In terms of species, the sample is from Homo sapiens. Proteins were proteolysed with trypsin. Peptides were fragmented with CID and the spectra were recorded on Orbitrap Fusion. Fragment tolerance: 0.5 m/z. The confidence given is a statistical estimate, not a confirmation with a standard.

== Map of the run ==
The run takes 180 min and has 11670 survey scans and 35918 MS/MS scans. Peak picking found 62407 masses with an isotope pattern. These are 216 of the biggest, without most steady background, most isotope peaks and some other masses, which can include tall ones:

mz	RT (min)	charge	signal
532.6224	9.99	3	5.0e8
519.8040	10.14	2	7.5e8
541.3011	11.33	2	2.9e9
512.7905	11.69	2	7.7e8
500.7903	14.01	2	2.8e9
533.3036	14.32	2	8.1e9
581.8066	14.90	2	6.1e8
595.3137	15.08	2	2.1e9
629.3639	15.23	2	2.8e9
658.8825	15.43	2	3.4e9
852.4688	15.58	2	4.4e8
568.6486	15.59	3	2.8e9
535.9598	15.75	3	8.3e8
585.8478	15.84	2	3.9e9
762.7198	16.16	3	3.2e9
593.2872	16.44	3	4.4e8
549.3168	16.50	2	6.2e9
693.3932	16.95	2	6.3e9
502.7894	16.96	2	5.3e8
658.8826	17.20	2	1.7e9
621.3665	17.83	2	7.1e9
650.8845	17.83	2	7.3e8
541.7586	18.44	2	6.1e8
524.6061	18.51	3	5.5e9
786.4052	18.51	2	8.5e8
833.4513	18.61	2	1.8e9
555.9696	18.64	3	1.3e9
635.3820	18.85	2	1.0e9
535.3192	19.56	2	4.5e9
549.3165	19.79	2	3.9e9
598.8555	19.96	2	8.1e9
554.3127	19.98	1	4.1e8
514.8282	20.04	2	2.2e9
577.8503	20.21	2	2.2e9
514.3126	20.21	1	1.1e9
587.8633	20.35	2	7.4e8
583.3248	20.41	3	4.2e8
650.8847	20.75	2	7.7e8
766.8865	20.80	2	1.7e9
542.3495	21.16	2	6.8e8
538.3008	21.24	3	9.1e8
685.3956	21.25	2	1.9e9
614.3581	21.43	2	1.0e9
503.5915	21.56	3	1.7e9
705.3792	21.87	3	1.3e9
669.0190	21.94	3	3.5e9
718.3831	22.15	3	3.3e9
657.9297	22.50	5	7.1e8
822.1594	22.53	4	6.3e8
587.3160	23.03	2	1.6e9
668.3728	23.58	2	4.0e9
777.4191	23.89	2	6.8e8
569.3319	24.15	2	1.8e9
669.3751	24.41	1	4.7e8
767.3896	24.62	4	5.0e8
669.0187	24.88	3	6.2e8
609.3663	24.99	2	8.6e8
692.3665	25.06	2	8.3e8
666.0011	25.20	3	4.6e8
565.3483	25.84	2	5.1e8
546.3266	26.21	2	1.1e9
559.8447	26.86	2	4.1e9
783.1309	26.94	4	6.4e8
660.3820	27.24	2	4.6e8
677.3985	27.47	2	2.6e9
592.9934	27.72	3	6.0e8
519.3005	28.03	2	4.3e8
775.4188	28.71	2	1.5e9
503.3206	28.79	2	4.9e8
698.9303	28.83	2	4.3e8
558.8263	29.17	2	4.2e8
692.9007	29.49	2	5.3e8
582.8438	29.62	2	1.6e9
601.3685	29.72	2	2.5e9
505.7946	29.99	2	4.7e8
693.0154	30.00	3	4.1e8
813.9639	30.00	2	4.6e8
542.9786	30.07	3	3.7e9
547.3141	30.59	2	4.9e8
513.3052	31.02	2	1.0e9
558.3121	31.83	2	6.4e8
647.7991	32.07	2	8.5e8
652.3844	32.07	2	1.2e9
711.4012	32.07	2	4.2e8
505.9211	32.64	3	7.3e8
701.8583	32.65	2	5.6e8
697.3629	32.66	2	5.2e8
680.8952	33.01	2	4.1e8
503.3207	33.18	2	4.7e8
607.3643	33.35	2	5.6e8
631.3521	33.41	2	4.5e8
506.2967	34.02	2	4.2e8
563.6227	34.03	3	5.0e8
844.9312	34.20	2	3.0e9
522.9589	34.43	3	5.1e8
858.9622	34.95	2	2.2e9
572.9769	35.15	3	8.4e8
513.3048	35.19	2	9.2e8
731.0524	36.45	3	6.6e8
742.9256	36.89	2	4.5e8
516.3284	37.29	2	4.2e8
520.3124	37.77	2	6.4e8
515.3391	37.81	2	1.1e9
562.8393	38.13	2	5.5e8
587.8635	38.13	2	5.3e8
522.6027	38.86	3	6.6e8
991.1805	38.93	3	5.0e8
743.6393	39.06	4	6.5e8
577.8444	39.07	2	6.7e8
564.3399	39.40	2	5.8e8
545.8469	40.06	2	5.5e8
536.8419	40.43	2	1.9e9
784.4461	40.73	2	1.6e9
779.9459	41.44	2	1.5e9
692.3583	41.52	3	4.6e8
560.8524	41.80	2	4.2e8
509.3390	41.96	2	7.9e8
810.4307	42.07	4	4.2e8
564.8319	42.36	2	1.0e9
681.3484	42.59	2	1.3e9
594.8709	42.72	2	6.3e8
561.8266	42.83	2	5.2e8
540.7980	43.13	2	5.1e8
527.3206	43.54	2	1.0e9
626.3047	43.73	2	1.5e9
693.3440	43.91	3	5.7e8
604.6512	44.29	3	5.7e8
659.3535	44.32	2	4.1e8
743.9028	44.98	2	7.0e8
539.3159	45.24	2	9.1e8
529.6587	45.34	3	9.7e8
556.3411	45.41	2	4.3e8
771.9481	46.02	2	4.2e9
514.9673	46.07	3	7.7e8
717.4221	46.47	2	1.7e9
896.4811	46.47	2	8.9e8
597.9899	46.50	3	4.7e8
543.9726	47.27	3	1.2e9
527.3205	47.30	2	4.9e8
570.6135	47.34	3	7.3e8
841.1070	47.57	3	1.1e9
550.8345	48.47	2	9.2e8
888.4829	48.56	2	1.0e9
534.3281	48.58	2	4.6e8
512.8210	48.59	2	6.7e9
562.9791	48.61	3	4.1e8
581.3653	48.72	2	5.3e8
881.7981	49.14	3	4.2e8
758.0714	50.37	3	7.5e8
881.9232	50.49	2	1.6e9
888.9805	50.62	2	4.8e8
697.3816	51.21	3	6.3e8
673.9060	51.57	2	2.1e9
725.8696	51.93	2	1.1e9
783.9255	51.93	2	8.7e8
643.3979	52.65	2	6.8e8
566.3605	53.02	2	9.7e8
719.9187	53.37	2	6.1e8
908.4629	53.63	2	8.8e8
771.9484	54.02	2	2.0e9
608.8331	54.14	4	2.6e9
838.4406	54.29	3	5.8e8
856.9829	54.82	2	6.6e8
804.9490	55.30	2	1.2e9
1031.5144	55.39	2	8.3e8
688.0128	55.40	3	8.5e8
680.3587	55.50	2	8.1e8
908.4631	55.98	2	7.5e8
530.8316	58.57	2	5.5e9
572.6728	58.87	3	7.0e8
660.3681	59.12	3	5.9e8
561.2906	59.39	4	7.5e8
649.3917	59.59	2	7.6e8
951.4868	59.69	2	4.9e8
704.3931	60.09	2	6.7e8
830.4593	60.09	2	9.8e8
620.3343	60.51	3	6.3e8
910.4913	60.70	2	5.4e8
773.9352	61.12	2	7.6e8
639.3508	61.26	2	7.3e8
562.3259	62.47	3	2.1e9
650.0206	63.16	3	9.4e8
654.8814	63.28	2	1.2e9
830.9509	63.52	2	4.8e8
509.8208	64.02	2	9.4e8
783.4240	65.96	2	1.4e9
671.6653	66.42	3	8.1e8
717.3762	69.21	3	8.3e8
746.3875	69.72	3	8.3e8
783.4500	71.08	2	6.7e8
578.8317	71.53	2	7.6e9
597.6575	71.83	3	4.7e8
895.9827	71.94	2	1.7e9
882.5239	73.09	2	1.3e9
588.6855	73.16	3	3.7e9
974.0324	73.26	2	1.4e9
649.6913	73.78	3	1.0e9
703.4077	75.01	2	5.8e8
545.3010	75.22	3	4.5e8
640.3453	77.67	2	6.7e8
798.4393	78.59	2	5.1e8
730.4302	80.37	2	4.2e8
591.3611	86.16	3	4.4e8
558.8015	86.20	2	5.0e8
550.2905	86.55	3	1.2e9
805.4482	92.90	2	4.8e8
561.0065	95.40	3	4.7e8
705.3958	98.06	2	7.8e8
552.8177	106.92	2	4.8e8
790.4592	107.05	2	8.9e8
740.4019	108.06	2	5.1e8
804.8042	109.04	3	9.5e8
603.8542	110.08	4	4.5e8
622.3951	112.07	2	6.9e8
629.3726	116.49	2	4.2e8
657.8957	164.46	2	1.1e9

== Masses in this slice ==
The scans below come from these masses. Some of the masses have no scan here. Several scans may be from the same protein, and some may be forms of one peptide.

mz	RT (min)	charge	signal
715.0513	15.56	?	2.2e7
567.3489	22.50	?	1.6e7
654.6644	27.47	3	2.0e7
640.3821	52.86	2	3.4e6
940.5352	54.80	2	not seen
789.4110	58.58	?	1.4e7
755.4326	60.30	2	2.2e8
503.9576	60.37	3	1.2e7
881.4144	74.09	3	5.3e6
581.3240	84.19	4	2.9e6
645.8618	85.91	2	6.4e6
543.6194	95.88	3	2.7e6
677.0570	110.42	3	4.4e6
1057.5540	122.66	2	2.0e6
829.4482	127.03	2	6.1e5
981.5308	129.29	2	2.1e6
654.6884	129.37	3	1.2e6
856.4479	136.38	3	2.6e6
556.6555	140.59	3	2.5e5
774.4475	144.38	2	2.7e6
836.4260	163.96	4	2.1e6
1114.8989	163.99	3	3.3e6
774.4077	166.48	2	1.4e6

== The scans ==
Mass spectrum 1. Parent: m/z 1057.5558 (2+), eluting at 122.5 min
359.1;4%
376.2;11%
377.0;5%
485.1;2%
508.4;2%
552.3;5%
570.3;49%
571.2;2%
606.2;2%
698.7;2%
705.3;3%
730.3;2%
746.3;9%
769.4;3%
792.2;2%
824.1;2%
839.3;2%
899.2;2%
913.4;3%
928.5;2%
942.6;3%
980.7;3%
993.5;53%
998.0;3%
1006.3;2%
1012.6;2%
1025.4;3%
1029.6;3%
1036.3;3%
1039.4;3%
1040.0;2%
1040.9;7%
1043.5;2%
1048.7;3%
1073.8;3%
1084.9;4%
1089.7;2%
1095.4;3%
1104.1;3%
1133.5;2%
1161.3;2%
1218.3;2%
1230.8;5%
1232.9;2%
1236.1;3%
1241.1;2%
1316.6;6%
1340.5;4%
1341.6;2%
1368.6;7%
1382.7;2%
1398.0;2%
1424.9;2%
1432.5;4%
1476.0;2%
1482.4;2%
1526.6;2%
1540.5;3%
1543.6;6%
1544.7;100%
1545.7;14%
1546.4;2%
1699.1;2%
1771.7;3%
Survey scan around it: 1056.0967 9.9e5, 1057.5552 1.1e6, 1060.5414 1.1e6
Best match: (tmt)-WSGGEPVC(cam)VDIDPPK(tmt) (very high)
Peak labels: [(359.1, "y1-NH3"), (376.2, "y1"), (552.3, "y3-H2O"), (570.3, "y3"), (571.2, "y3 isotope"), (746.3, "b5"), (913.4, "y6"), (942.6, "b7"), (1048.7, "precursor-H2O++"), (1316.6, "b10"), (1368.6, "y10"), (1526.6, "b12-H2O"), (1544.7, "b12"), (1545.7, "b12 isotope")]

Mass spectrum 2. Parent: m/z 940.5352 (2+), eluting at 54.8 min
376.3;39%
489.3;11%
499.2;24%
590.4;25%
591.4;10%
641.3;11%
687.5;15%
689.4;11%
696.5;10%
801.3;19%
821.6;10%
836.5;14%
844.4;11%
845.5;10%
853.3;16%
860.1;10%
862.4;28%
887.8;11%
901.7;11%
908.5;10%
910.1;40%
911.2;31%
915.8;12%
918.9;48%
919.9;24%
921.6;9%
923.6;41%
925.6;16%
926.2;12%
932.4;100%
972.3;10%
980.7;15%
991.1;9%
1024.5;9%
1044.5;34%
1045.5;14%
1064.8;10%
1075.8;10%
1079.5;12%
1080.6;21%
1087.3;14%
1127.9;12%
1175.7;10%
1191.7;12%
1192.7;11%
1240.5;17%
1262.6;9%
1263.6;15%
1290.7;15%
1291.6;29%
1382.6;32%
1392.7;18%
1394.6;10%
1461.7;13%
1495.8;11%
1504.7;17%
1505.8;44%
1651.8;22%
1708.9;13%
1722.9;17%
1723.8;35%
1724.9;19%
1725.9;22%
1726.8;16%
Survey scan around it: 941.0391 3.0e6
Best match: (tmt)-RTNAENEFVTIK(tmt) (very high)
Peak labels: [(376.3, "y1"), (489.3, "y2"), (590.4, "y3"), (591.4, "y3 isotope"), (689.4, "y4"), (696.5, "b10++"), (801.3, "b5"), (836.5, "y5"), (932.4, "precursor-NH3++"), (1044.5, "b7"), (1045.5, "b7 isotope"), (1079.5, "y7"), (1191.7, "b8 or y8-NH3"), (1262.6, "a9 or y9-NH3"), (1290.7, "b9"), (1504.7, "b11")]

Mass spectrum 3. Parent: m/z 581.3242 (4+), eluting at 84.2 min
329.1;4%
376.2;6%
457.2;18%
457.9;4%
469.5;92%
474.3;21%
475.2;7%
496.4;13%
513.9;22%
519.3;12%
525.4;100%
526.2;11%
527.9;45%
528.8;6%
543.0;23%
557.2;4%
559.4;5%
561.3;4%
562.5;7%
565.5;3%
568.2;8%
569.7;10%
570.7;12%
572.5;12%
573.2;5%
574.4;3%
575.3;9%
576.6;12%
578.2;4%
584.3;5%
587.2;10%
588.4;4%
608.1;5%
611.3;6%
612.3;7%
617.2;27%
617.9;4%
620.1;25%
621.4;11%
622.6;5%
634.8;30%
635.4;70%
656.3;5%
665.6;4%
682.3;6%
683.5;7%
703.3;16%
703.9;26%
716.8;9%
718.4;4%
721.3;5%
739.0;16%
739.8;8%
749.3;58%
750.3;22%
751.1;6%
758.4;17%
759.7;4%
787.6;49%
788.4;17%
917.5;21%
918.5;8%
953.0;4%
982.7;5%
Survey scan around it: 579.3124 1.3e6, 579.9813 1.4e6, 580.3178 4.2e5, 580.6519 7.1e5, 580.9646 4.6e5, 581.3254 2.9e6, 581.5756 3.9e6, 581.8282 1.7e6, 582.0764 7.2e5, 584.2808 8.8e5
Best match: (tmt)-VQYEPAHLAPLREDSVLR (very high)
Peak labels: [(329.1, "b1"), (457.2, "b2"), (469.5, "y12+++"), (474.3, "y4"), (475.2, "y4 isotope"), (525.4, "y14+++"), (527.9, "b7++"), (543.0, "y9++"), (620.1, "b9++ or b3"), (634.8, "y11++"), (703.9, "y12++"), (718.4, "y6"), (739.0, "y13++"), (749.3, "b4"), (750.3, "b4 isotope"), (787.6, "y14++"), (917.5, "b6"), (918.5, "b6 isotope")]

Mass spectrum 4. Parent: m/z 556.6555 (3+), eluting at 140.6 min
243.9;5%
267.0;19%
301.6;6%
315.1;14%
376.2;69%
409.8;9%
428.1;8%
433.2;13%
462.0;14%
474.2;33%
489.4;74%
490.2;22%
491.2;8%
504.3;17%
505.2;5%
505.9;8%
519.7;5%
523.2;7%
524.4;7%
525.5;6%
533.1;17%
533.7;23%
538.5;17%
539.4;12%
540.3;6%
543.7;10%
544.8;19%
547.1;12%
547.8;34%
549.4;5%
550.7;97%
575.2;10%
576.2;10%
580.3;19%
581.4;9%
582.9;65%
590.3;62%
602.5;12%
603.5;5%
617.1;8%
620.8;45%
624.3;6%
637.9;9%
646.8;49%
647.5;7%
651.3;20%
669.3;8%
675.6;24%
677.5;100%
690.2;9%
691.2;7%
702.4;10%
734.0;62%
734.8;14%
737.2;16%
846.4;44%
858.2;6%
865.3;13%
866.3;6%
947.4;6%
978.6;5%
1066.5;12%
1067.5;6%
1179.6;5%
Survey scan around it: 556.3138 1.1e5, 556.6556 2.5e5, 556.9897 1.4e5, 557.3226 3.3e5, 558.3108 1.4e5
Best match: (tmt)-DPLFYLDAQK(tmt) (moderate)
Peak labels: [(376.2, "y1"), (433.2, "b5++"), (504.3, "y2"), (505.2, "y2 isotope"), (538.5, "b7-H2O++"), (547.1, "b7++"), (550.7, "precursor-H2O+++"), (575.2, "y3"), (582.9, "b8++"), (637.9, "b9-H2O++"), (646.8, "b9++"), (690.2, "y4"), (702.4, "b4"), (865.3, "b5"), (866.3, "b5 isotope"), (978.6, "b6")]

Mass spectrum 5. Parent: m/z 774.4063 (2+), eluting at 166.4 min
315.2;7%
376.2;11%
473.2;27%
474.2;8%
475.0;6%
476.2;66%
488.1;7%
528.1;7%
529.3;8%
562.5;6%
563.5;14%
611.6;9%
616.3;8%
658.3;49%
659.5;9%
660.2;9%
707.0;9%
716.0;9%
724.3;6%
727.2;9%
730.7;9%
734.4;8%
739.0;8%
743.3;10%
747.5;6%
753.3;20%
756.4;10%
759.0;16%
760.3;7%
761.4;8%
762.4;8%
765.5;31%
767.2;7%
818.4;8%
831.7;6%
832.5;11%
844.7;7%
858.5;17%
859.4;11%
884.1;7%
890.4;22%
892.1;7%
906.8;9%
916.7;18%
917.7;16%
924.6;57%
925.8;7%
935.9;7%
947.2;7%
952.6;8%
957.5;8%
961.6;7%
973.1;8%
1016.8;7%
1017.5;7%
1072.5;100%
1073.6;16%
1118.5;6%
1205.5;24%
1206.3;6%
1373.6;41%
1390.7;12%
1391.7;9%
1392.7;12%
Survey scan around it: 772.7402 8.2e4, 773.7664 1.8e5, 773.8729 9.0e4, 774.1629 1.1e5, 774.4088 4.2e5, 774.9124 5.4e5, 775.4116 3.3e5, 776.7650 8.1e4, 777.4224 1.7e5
Best match: (tmt)-LSVEIWDWDR (high)
Peak labels: [(315.2, "a1"), (476.2, "y3"), (529.3, "b3"), (658.3, "b4"), (659.5, "b4 isotope"), (753.3, "b5-H2O"), (760.3, "y5-NH3"), (765.5, "precursor-H2O++"), (890.4, "y6"), (957.5, "b6"), (1072.5, "b7"), (1073.6, "b7 isotope"), (1118.5, "y8"), (1205.5, "y9"), (1206.3, "y9 isotope"), (1373.6, "b9")]

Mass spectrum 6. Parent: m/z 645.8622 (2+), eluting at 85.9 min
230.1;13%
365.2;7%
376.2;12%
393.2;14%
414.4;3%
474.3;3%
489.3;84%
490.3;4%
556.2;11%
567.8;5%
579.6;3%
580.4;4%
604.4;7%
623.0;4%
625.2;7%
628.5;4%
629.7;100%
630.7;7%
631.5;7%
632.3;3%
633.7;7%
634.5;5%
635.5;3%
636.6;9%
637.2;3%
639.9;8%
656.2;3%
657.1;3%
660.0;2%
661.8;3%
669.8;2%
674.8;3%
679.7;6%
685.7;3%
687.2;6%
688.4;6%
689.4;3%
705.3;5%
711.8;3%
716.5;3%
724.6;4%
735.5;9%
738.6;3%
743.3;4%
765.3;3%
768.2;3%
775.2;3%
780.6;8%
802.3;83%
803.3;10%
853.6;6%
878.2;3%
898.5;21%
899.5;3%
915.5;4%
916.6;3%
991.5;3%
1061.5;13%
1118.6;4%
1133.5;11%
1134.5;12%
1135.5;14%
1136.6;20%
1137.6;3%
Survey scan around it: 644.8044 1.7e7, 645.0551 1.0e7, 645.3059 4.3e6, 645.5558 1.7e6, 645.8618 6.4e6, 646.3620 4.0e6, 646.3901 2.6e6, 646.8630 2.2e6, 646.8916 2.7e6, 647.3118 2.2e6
Best match: unknown

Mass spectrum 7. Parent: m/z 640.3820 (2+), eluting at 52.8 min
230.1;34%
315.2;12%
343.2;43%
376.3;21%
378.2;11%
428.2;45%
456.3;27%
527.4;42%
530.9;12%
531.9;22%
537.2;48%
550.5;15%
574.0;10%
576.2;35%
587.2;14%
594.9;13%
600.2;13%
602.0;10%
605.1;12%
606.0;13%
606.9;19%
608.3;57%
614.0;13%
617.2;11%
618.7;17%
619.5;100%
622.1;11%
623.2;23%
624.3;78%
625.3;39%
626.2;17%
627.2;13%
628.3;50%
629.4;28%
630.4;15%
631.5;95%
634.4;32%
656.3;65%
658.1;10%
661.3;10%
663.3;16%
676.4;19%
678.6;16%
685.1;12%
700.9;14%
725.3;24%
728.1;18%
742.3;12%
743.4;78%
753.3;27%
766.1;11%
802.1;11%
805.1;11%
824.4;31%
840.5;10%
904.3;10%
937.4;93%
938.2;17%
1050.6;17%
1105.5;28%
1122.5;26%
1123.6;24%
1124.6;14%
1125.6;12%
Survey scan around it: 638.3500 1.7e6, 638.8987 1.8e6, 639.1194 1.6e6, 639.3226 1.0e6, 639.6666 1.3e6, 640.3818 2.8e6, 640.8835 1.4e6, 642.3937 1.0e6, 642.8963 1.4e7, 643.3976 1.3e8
Best match: (tmt)-ILAESPPPAR (very high)
Peak labels: [(315.2, "a1"), (343.2, "b1 or y3"), (428.2, "a2"), (456.3, "b2"), (527.4, "b3"), (537.2, "y5"), (624.3, "y6"), (625.3, "y6 isotope"), (631.5, "precursor-H2O++"), (656.3, "b4"), (743.4, "b5"), (753.3, "y7"), (824.4, "y8"), (840.5, "b6"), (937.4, "y9"), (938.2, "y9 isotope"), (1105.5, "b9")]

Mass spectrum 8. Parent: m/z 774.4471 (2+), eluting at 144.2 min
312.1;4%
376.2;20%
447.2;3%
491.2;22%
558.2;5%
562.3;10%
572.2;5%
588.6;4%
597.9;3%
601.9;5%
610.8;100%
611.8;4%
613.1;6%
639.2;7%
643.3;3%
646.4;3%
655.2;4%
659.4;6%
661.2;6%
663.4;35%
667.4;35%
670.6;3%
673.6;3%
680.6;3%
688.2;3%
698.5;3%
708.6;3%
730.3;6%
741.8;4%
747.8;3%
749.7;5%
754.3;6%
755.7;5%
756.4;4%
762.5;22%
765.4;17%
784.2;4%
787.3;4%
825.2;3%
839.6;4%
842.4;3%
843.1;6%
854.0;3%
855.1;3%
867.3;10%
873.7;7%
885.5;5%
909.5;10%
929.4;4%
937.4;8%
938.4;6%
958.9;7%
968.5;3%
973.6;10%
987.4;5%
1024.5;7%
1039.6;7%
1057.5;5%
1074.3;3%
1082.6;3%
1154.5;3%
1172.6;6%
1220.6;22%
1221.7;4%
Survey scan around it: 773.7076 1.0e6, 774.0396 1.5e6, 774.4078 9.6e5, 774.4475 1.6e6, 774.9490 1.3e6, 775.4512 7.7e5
Best match: ITLPVDFVTADK(tmt) (very high)
Peak labels: [(376.2, "y1"), (491.2, "y2"), (562.3, "y3"), (610.8, "y9++"), (646.4, "y4-NH3"), (663.4, "y4"), (667.4, "y10++"), (762.5, "y5"), (765.4, "precursor-H2O++"), (885.5, "b8"), (909.5, "y6"), (968.5, "b9-H2O"), (1024.5, "y7"), (1039.6, "b10-H2O"), (1057.5, "b10"), (1154.5, "b11-H2O"), (1172.6, "b11"), (1220.6, "y9"), (1221.7, "y9 isotope")]

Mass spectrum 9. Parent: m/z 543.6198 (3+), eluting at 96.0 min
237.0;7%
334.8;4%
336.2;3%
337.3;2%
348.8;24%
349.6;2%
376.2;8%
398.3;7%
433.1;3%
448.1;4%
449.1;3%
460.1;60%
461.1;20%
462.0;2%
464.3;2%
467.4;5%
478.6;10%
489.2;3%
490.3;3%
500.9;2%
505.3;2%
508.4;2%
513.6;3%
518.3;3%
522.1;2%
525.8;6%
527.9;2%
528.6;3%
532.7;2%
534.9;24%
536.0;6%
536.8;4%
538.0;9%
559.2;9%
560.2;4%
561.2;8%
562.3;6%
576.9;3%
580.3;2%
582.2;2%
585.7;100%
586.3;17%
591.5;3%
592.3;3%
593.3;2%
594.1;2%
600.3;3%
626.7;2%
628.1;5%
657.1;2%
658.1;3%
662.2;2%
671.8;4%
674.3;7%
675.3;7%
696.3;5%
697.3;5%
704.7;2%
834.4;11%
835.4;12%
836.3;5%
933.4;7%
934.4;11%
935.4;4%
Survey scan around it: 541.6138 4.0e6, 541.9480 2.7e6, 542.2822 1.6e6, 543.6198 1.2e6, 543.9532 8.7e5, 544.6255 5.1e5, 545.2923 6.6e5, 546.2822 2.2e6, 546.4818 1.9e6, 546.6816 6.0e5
Best match: (tmt)-DDVHVC(cam)ILC(cam)LR (very high)
Peak labels: [(348.8, "b4++"), (448.1, "y3"), (460.1, "b2"), (461.1, "b2 isotope"), (478.6, "b6++"), (534.9, "b7++"), (559.2, "b3"), (560.2, "b3 isotope"), (561.2, "y4"), (585.7, "y9++"), (674.3, "y5"), (696.3, "b4"), (834.4, "y6"), (933.4, "y7")]

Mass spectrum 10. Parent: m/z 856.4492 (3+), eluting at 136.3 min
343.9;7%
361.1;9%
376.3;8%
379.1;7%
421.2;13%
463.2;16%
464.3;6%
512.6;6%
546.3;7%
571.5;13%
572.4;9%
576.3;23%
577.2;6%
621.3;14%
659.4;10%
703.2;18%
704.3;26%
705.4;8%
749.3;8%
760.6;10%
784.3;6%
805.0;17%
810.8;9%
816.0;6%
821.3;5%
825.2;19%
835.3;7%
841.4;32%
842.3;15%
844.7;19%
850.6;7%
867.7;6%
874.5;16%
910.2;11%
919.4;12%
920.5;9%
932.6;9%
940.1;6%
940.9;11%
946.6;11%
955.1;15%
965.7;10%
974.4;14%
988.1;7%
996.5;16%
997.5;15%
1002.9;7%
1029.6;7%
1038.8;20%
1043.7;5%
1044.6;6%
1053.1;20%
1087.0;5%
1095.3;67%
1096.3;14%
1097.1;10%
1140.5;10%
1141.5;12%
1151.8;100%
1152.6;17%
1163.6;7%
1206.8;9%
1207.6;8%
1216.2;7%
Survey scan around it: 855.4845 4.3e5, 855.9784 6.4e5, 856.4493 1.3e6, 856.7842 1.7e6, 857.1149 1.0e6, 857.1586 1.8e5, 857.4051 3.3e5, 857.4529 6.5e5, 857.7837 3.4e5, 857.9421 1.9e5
Best match: none found

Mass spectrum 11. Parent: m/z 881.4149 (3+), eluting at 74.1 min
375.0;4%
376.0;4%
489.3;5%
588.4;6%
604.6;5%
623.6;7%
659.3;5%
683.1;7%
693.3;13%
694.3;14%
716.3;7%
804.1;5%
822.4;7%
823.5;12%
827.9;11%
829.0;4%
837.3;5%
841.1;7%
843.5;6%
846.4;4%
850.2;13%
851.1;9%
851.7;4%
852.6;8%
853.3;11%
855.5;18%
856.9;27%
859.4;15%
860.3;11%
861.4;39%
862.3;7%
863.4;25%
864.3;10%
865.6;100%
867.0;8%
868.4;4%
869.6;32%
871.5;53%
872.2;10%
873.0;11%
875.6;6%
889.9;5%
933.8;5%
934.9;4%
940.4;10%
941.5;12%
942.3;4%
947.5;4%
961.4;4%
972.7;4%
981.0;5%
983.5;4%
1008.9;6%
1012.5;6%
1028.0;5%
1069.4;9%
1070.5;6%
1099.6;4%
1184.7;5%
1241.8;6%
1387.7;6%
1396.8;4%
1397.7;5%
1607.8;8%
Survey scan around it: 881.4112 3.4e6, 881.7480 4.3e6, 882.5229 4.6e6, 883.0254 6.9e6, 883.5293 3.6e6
Best match: not identified

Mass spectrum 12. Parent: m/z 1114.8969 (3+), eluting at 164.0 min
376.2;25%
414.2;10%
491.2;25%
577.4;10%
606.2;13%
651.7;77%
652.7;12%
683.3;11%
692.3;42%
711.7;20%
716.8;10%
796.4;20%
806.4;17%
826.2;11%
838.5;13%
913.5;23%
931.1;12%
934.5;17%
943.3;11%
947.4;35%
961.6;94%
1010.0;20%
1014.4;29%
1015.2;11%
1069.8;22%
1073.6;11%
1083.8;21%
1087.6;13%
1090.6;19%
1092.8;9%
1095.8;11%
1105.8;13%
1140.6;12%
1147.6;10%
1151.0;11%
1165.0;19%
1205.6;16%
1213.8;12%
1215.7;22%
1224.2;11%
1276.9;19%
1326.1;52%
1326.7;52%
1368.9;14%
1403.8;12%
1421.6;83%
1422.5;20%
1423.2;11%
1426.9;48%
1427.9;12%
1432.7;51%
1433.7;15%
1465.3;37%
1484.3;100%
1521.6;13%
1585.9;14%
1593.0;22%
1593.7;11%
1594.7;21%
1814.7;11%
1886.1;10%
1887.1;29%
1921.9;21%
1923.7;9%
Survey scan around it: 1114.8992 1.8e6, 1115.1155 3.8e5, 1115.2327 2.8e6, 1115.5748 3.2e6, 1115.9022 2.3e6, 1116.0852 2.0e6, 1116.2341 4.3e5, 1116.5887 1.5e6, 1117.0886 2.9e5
Best match: (tmt)-AIYDIERPDLITYEPFYTSGYDDK(tmt) (very high)
Peak labels: [(376.2, "y1"), (414.2, "b2"), (491.2, "y2"), (577.4, "b3"), (606.2, "y3"), (651.7, "b9++"), (692.3, "b4"), (806.4, "b12-H2O++"), (826.2, "y5"), (913.5, "y6"), (934.5, "b6"), (961.6, "b14++"), (1010.0, "b15++"), (1014.4, "y7"), (1073.6, "b7-NH3"), (1083.8, "b16++"), (1090.6, "b7"), (1165.0, "b17++"), (1215.7, "b18++"), (1326.1, "y20++"), (1421.6, "y10"), (1422.5, "y10 isotope"), (1426.9, "b22++"), (1465.3, "y22++"), (1484.3, "b23++"), (1521.6, "y23++"), (1814.7, "y13"), (1921.9, "b14")]

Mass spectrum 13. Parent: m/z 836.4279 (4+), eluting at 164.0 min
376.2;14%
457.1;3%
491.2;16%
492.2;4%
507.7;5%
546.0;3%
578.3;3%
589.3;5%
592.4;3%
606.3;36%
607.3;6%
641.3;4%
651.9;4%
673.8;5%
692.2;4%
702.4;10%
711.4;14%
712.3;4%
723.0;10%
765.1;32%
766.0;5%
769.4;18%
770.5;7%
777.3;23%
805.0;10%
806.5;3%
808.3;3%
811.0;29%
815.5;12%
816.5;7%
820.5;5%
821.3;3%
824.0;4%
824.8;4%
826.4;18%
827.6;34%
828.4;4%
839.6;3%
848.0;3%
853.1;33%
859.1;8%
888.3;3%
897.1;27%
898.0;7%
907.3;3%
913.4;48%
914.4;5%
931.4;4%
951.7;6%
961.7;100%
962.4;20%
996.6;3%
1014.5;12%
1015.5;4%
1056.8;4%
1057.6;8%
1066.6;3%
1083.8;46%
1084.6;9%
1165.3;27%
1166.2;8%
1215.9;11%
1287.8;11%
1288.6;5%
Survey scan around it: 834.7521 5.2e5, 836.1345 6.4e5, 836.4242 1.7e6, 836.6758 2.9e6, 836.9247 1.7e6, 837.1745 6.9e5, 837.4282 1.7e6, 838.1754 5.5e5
Same neutral mass as scan 12, at another charge and at about the same time. The peaks in common include scan 12's b17++, b18++, y1, y2, y3, y5, y6 and y7.
Best match: (tmt)-AIYDIERPDLITYEPFYTSGYDDK(tmt) (very high)
Peak labels: [(376.2, "y1"), (491.2, "y2"), (492.2, "y2 isotope"), (507.7, "y7++"), (606.3, "y3"), (607.3, "y3 isotope"), (651.9, "b9++"), (692.2, "b4"), (711.4, "y10++"), (765.1, "b11++"), (769.4, "y4"), (770.5, "y4 isotope"), (815.5, "b12++"), (826.4, "y5"), (897.1, "b13++"), (913.4, "y6"), (914.4, "y6 isotope"), (961.7, "b14++"), (1014.5, "y7"), (1015.5, "y7 isotope"), (1083.8, "b16++"), (1165.3, "b17++"), (1215.9, "b18++"), (1287.8, "b20++")]

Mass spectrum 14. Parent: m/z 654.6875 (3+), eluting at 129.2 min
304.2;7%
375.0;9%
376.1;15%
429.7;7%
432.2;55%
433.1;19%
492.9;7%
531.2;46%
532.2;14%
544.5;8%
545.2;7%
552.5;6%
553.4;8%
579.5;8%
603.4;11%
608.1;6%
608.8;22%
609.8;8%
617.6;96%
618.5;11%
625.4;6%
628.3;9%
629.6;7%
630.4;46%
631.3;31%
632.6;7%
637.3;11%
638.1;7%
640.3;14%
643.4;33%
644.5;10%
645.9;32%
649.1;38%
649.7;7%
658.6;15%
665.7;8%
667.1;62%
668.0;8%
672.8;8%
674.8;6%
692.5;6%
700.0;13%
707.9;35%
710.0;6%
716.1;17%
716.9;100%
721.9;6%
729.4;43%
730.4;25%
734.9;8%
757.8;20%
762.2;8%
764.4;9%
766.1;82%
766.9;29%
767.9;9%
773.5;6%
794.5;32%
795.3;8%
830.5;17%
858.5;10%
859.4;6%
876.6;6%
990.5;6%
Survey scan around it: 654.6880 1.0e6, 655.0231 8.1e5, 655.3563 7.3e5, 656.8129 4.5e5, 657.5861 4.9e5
Best match: (tmt)-LLFSADNNEVVVGAER (very high)
Peak labels: [(304.2, "y2"), (375.0, "y3"), (429.7, "y8++"), (432.2, "y4"), (433.1, "y4 isotope"), (531.2, "y5"), (532.2, "y5 isotope"), (603.4, "b3"), (617.6, "b9++"), (630.4, "y6"), (637.3, "y12++"), (649.1, "precursor-H2O+++"), (667.1, "b10++"), (716.9, "b11++"), (729.4, "y7"), (730.4, "y7 isotope"), (766.1, "b12++"), (794.5, "b13++"), (858.5, "y8 or b6-H2O"), (876.6, "b6"), (990.5, "b7")]

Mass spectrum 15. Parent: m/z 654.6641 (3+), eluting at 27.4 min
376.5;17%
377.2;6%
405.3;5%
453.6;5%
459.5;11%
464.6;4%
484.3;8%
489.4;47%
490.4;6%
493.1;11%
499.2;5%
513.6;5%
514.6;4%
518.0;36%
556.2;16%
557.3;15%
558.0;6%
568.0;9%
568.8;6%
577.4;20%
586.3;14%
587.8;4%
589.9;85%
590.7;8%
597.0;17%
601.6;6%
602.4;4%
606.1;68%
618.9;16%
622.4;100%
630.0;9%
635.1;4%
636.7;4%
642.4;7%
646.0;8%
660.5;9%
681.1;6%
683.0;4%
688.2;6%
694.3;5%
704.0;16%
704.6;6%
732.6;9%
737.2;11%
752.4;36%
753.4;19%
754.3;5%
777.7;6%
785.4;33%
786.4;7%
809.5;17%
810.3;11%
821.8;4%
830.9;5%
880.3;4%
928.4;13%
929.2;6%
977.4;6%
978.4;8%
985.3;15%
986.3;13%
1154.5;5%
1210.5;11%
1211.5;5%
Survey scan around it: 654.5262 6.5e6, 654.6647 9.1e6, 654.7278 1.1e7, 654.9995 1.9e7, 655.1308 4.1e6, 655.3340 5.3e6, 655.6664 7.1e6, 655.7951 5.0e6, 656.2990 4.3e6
Best match: unknown

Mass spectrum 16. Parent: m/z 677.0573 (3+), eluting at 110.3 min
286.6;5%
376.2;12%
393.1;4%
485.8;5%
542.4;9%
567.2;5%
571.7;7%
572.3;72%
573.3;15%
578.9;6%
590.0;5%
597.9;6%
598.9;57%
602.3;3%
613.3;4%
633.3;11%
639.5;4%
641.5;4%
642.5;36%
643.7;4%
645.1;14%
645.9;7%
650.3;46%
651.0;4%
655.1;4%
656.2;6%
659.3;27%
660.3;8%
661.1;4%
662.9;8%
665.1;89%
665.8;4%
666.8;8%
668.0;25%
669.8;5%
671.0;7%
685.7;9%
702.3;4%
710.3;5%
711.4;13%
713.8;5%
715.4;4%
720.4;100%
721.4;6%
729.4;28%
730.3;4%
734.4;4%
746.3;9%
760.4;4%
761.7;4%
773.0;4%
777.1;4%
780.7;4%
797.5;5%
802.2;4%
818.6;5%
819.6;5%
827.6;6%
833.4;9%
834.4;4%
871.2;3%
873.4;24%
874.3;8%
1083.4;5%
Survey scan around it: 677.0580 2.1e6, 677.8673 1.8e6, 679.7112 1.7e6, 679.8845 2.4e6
Best match: (tmt)-EENISAPLISSSPVK(tmt) (very high)
Peak labels: [(286.6, "y3++"), (376.2, "y1"), (485.8, "b7++"), (542.4, "b8++"), (572.3, "y3"), (573.3, "y3 isotope"), (578.9, "y9++"), (598.9, "b9++"), (602.3, "b3"), (633.3, "b10-H2O++"), (642.5, "b10++"), (659.3, "y4"), (660.3, "y4 isotope"), (685.7, "b11++"), (715.4, "b4"), (720.4, "b12-H2O++"), (729.4, "b12++ or y5-NH3"), (746.3, "y5"), (833.4, "y6"), (834.4, "y6 isotope"), (873.4, "b6"), (874.3, "b6 isotope"), (1083.4, "b8")]

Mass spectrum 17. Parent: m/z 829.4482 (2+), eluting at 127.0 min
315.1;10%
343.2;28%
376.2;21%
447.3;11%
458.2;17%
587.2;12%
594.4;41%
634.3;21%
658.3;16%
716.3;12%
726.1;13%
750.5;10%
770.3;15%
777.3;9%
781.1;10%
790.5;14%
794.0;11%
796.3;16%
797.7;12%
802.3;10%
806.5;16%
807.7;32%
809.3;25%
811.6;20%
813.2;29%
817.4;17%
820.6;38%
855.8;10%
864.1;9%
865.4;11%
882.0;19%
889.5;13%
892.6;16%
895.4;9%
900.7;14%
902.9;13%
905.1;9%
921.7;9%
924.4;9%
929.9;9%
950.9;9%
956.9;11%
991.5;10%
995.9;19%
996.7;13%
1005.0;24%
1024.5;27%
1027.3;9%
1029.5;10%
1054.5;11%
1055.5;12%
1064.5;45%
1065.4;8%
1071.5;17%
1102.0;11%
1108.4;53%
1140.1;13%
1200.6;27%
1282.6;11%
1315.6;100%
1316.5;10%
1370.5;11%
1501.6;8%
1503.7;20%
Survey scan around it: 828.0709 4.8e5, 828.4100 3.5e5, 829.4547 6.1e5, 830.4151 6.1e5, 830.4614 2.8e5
Best match: (tmt)-LDEFTNDFAK(tmt) (very high)
Peak labels: [(315.1, "a1"), (343.2, "b1"), (376.2, "y1"), (447.3, "y2"), (458.2, "b2"), (587.2, "b3"), (594.4, "y3"), (658.3, "y9++"), (716.3, "b4-H2O"), (817.4, "b5-H2O"), (820.6, "precursor-H2O++"), (924.4, "y6"), (1054.5, "y7-NH3"), (1064.5, "b7"), (1065.4, "b7 isotope"), (1071.5, "y7"), (1200.6, "y8"), (1282.6, "b9"), (1315.6, "y9"), (1316.5, "y9 isotope")]

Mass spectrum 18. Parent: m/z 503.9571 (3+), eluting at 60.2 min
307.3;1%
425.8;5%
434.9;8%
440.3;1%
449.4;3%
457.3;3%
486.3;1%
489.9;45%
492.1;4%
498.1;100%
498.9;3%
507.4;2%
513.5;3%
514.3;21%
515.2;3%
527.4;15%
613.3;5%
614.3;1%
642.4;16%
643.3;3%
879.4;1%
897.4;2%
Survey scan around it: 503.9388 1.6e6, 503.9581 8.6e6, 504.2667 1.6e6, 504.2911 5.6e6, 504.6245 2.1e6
Best match: (tmt)-GARQPQQPRSR (high)
Peak labels: [(434.9, "y7++"), (514.3, "b3"), (642.4, "b4")]

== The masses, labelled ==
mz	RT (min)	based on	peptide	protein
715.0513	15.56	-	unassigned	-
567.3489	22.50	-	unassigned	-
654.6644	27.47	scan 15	unassigned	-
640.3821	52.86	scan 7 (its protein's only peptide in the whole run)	(tmt)-ILAESPPPAR	TRIM72 (rests on one peptide)
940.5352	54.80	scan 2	(tmt)-RTNAENEFVTIK(tmt)	KRT1 (or a close relative), a contaminant
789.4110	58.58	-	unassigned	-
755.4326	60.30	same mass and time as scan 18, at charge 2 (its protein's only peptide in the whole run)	(tmt)-GARQPQQPRSR	SCAI (rests on one peptide)
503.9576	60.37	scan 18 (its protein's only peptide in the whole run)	(tmt)-GARQPQQPRSR	SCAI (rests on one peptide)
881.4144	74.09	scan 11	unassigned	-
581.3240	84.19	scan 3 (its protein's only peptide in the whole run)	(tmt)-VQYEPAHLAPLREDSVLR	ZBTB18 (rests on one peptide)
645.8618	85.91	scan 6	unassigned	-
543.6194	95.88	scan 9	(tmt)-DDVHVC(cam)ILC(cam)LR	FMNL3
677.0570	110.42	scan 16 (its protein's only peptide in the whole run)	(tmt)-EENISAPLISSSPVK(tmt)	FRMD3 (rests on one peptide)
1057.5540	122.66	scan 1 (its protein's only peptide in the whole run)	(tmt)-WSGGEPVC(cam)VDIDPPK(tmt)	SRPX2 (rests on one peptide)
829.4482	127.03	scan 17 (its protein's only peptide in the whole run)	(tmt)-LDEFTNDFAK(tmt)	RBBP6 (rests on one peptide)
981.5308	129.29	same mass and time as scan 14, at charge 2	(tmt)-LLFSADNNEVVVGAER	SGCD
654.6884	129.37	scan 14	(tmt)-LLFSADNNEVVVGAER	SGCD
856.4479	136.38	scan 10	unassigned	-
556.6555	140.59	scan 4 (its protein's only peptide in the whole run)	(tmt)-DPLFYLDAQK(tmt) (uncertain)	SLC27A4, if the peptide is right (rests on one peptide)
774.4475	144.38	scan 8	ITLPVDFVTADK(tmt)	PGK1
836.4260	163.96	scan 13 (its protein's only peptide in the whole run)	(tmt)-AIYDIERPDLITYEPFYTSGYDDK(tmt)	ABLIM1 (rests on one peptide)
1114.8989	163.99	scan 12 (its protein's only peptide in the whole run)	(tmt)-AIYDIERPDLITYEPFYTSGYDDK(tmt)	ABLIM1 (rests on one peptide)
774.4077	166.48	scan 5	(tmt)-LSVEIWDWDR	PRKCA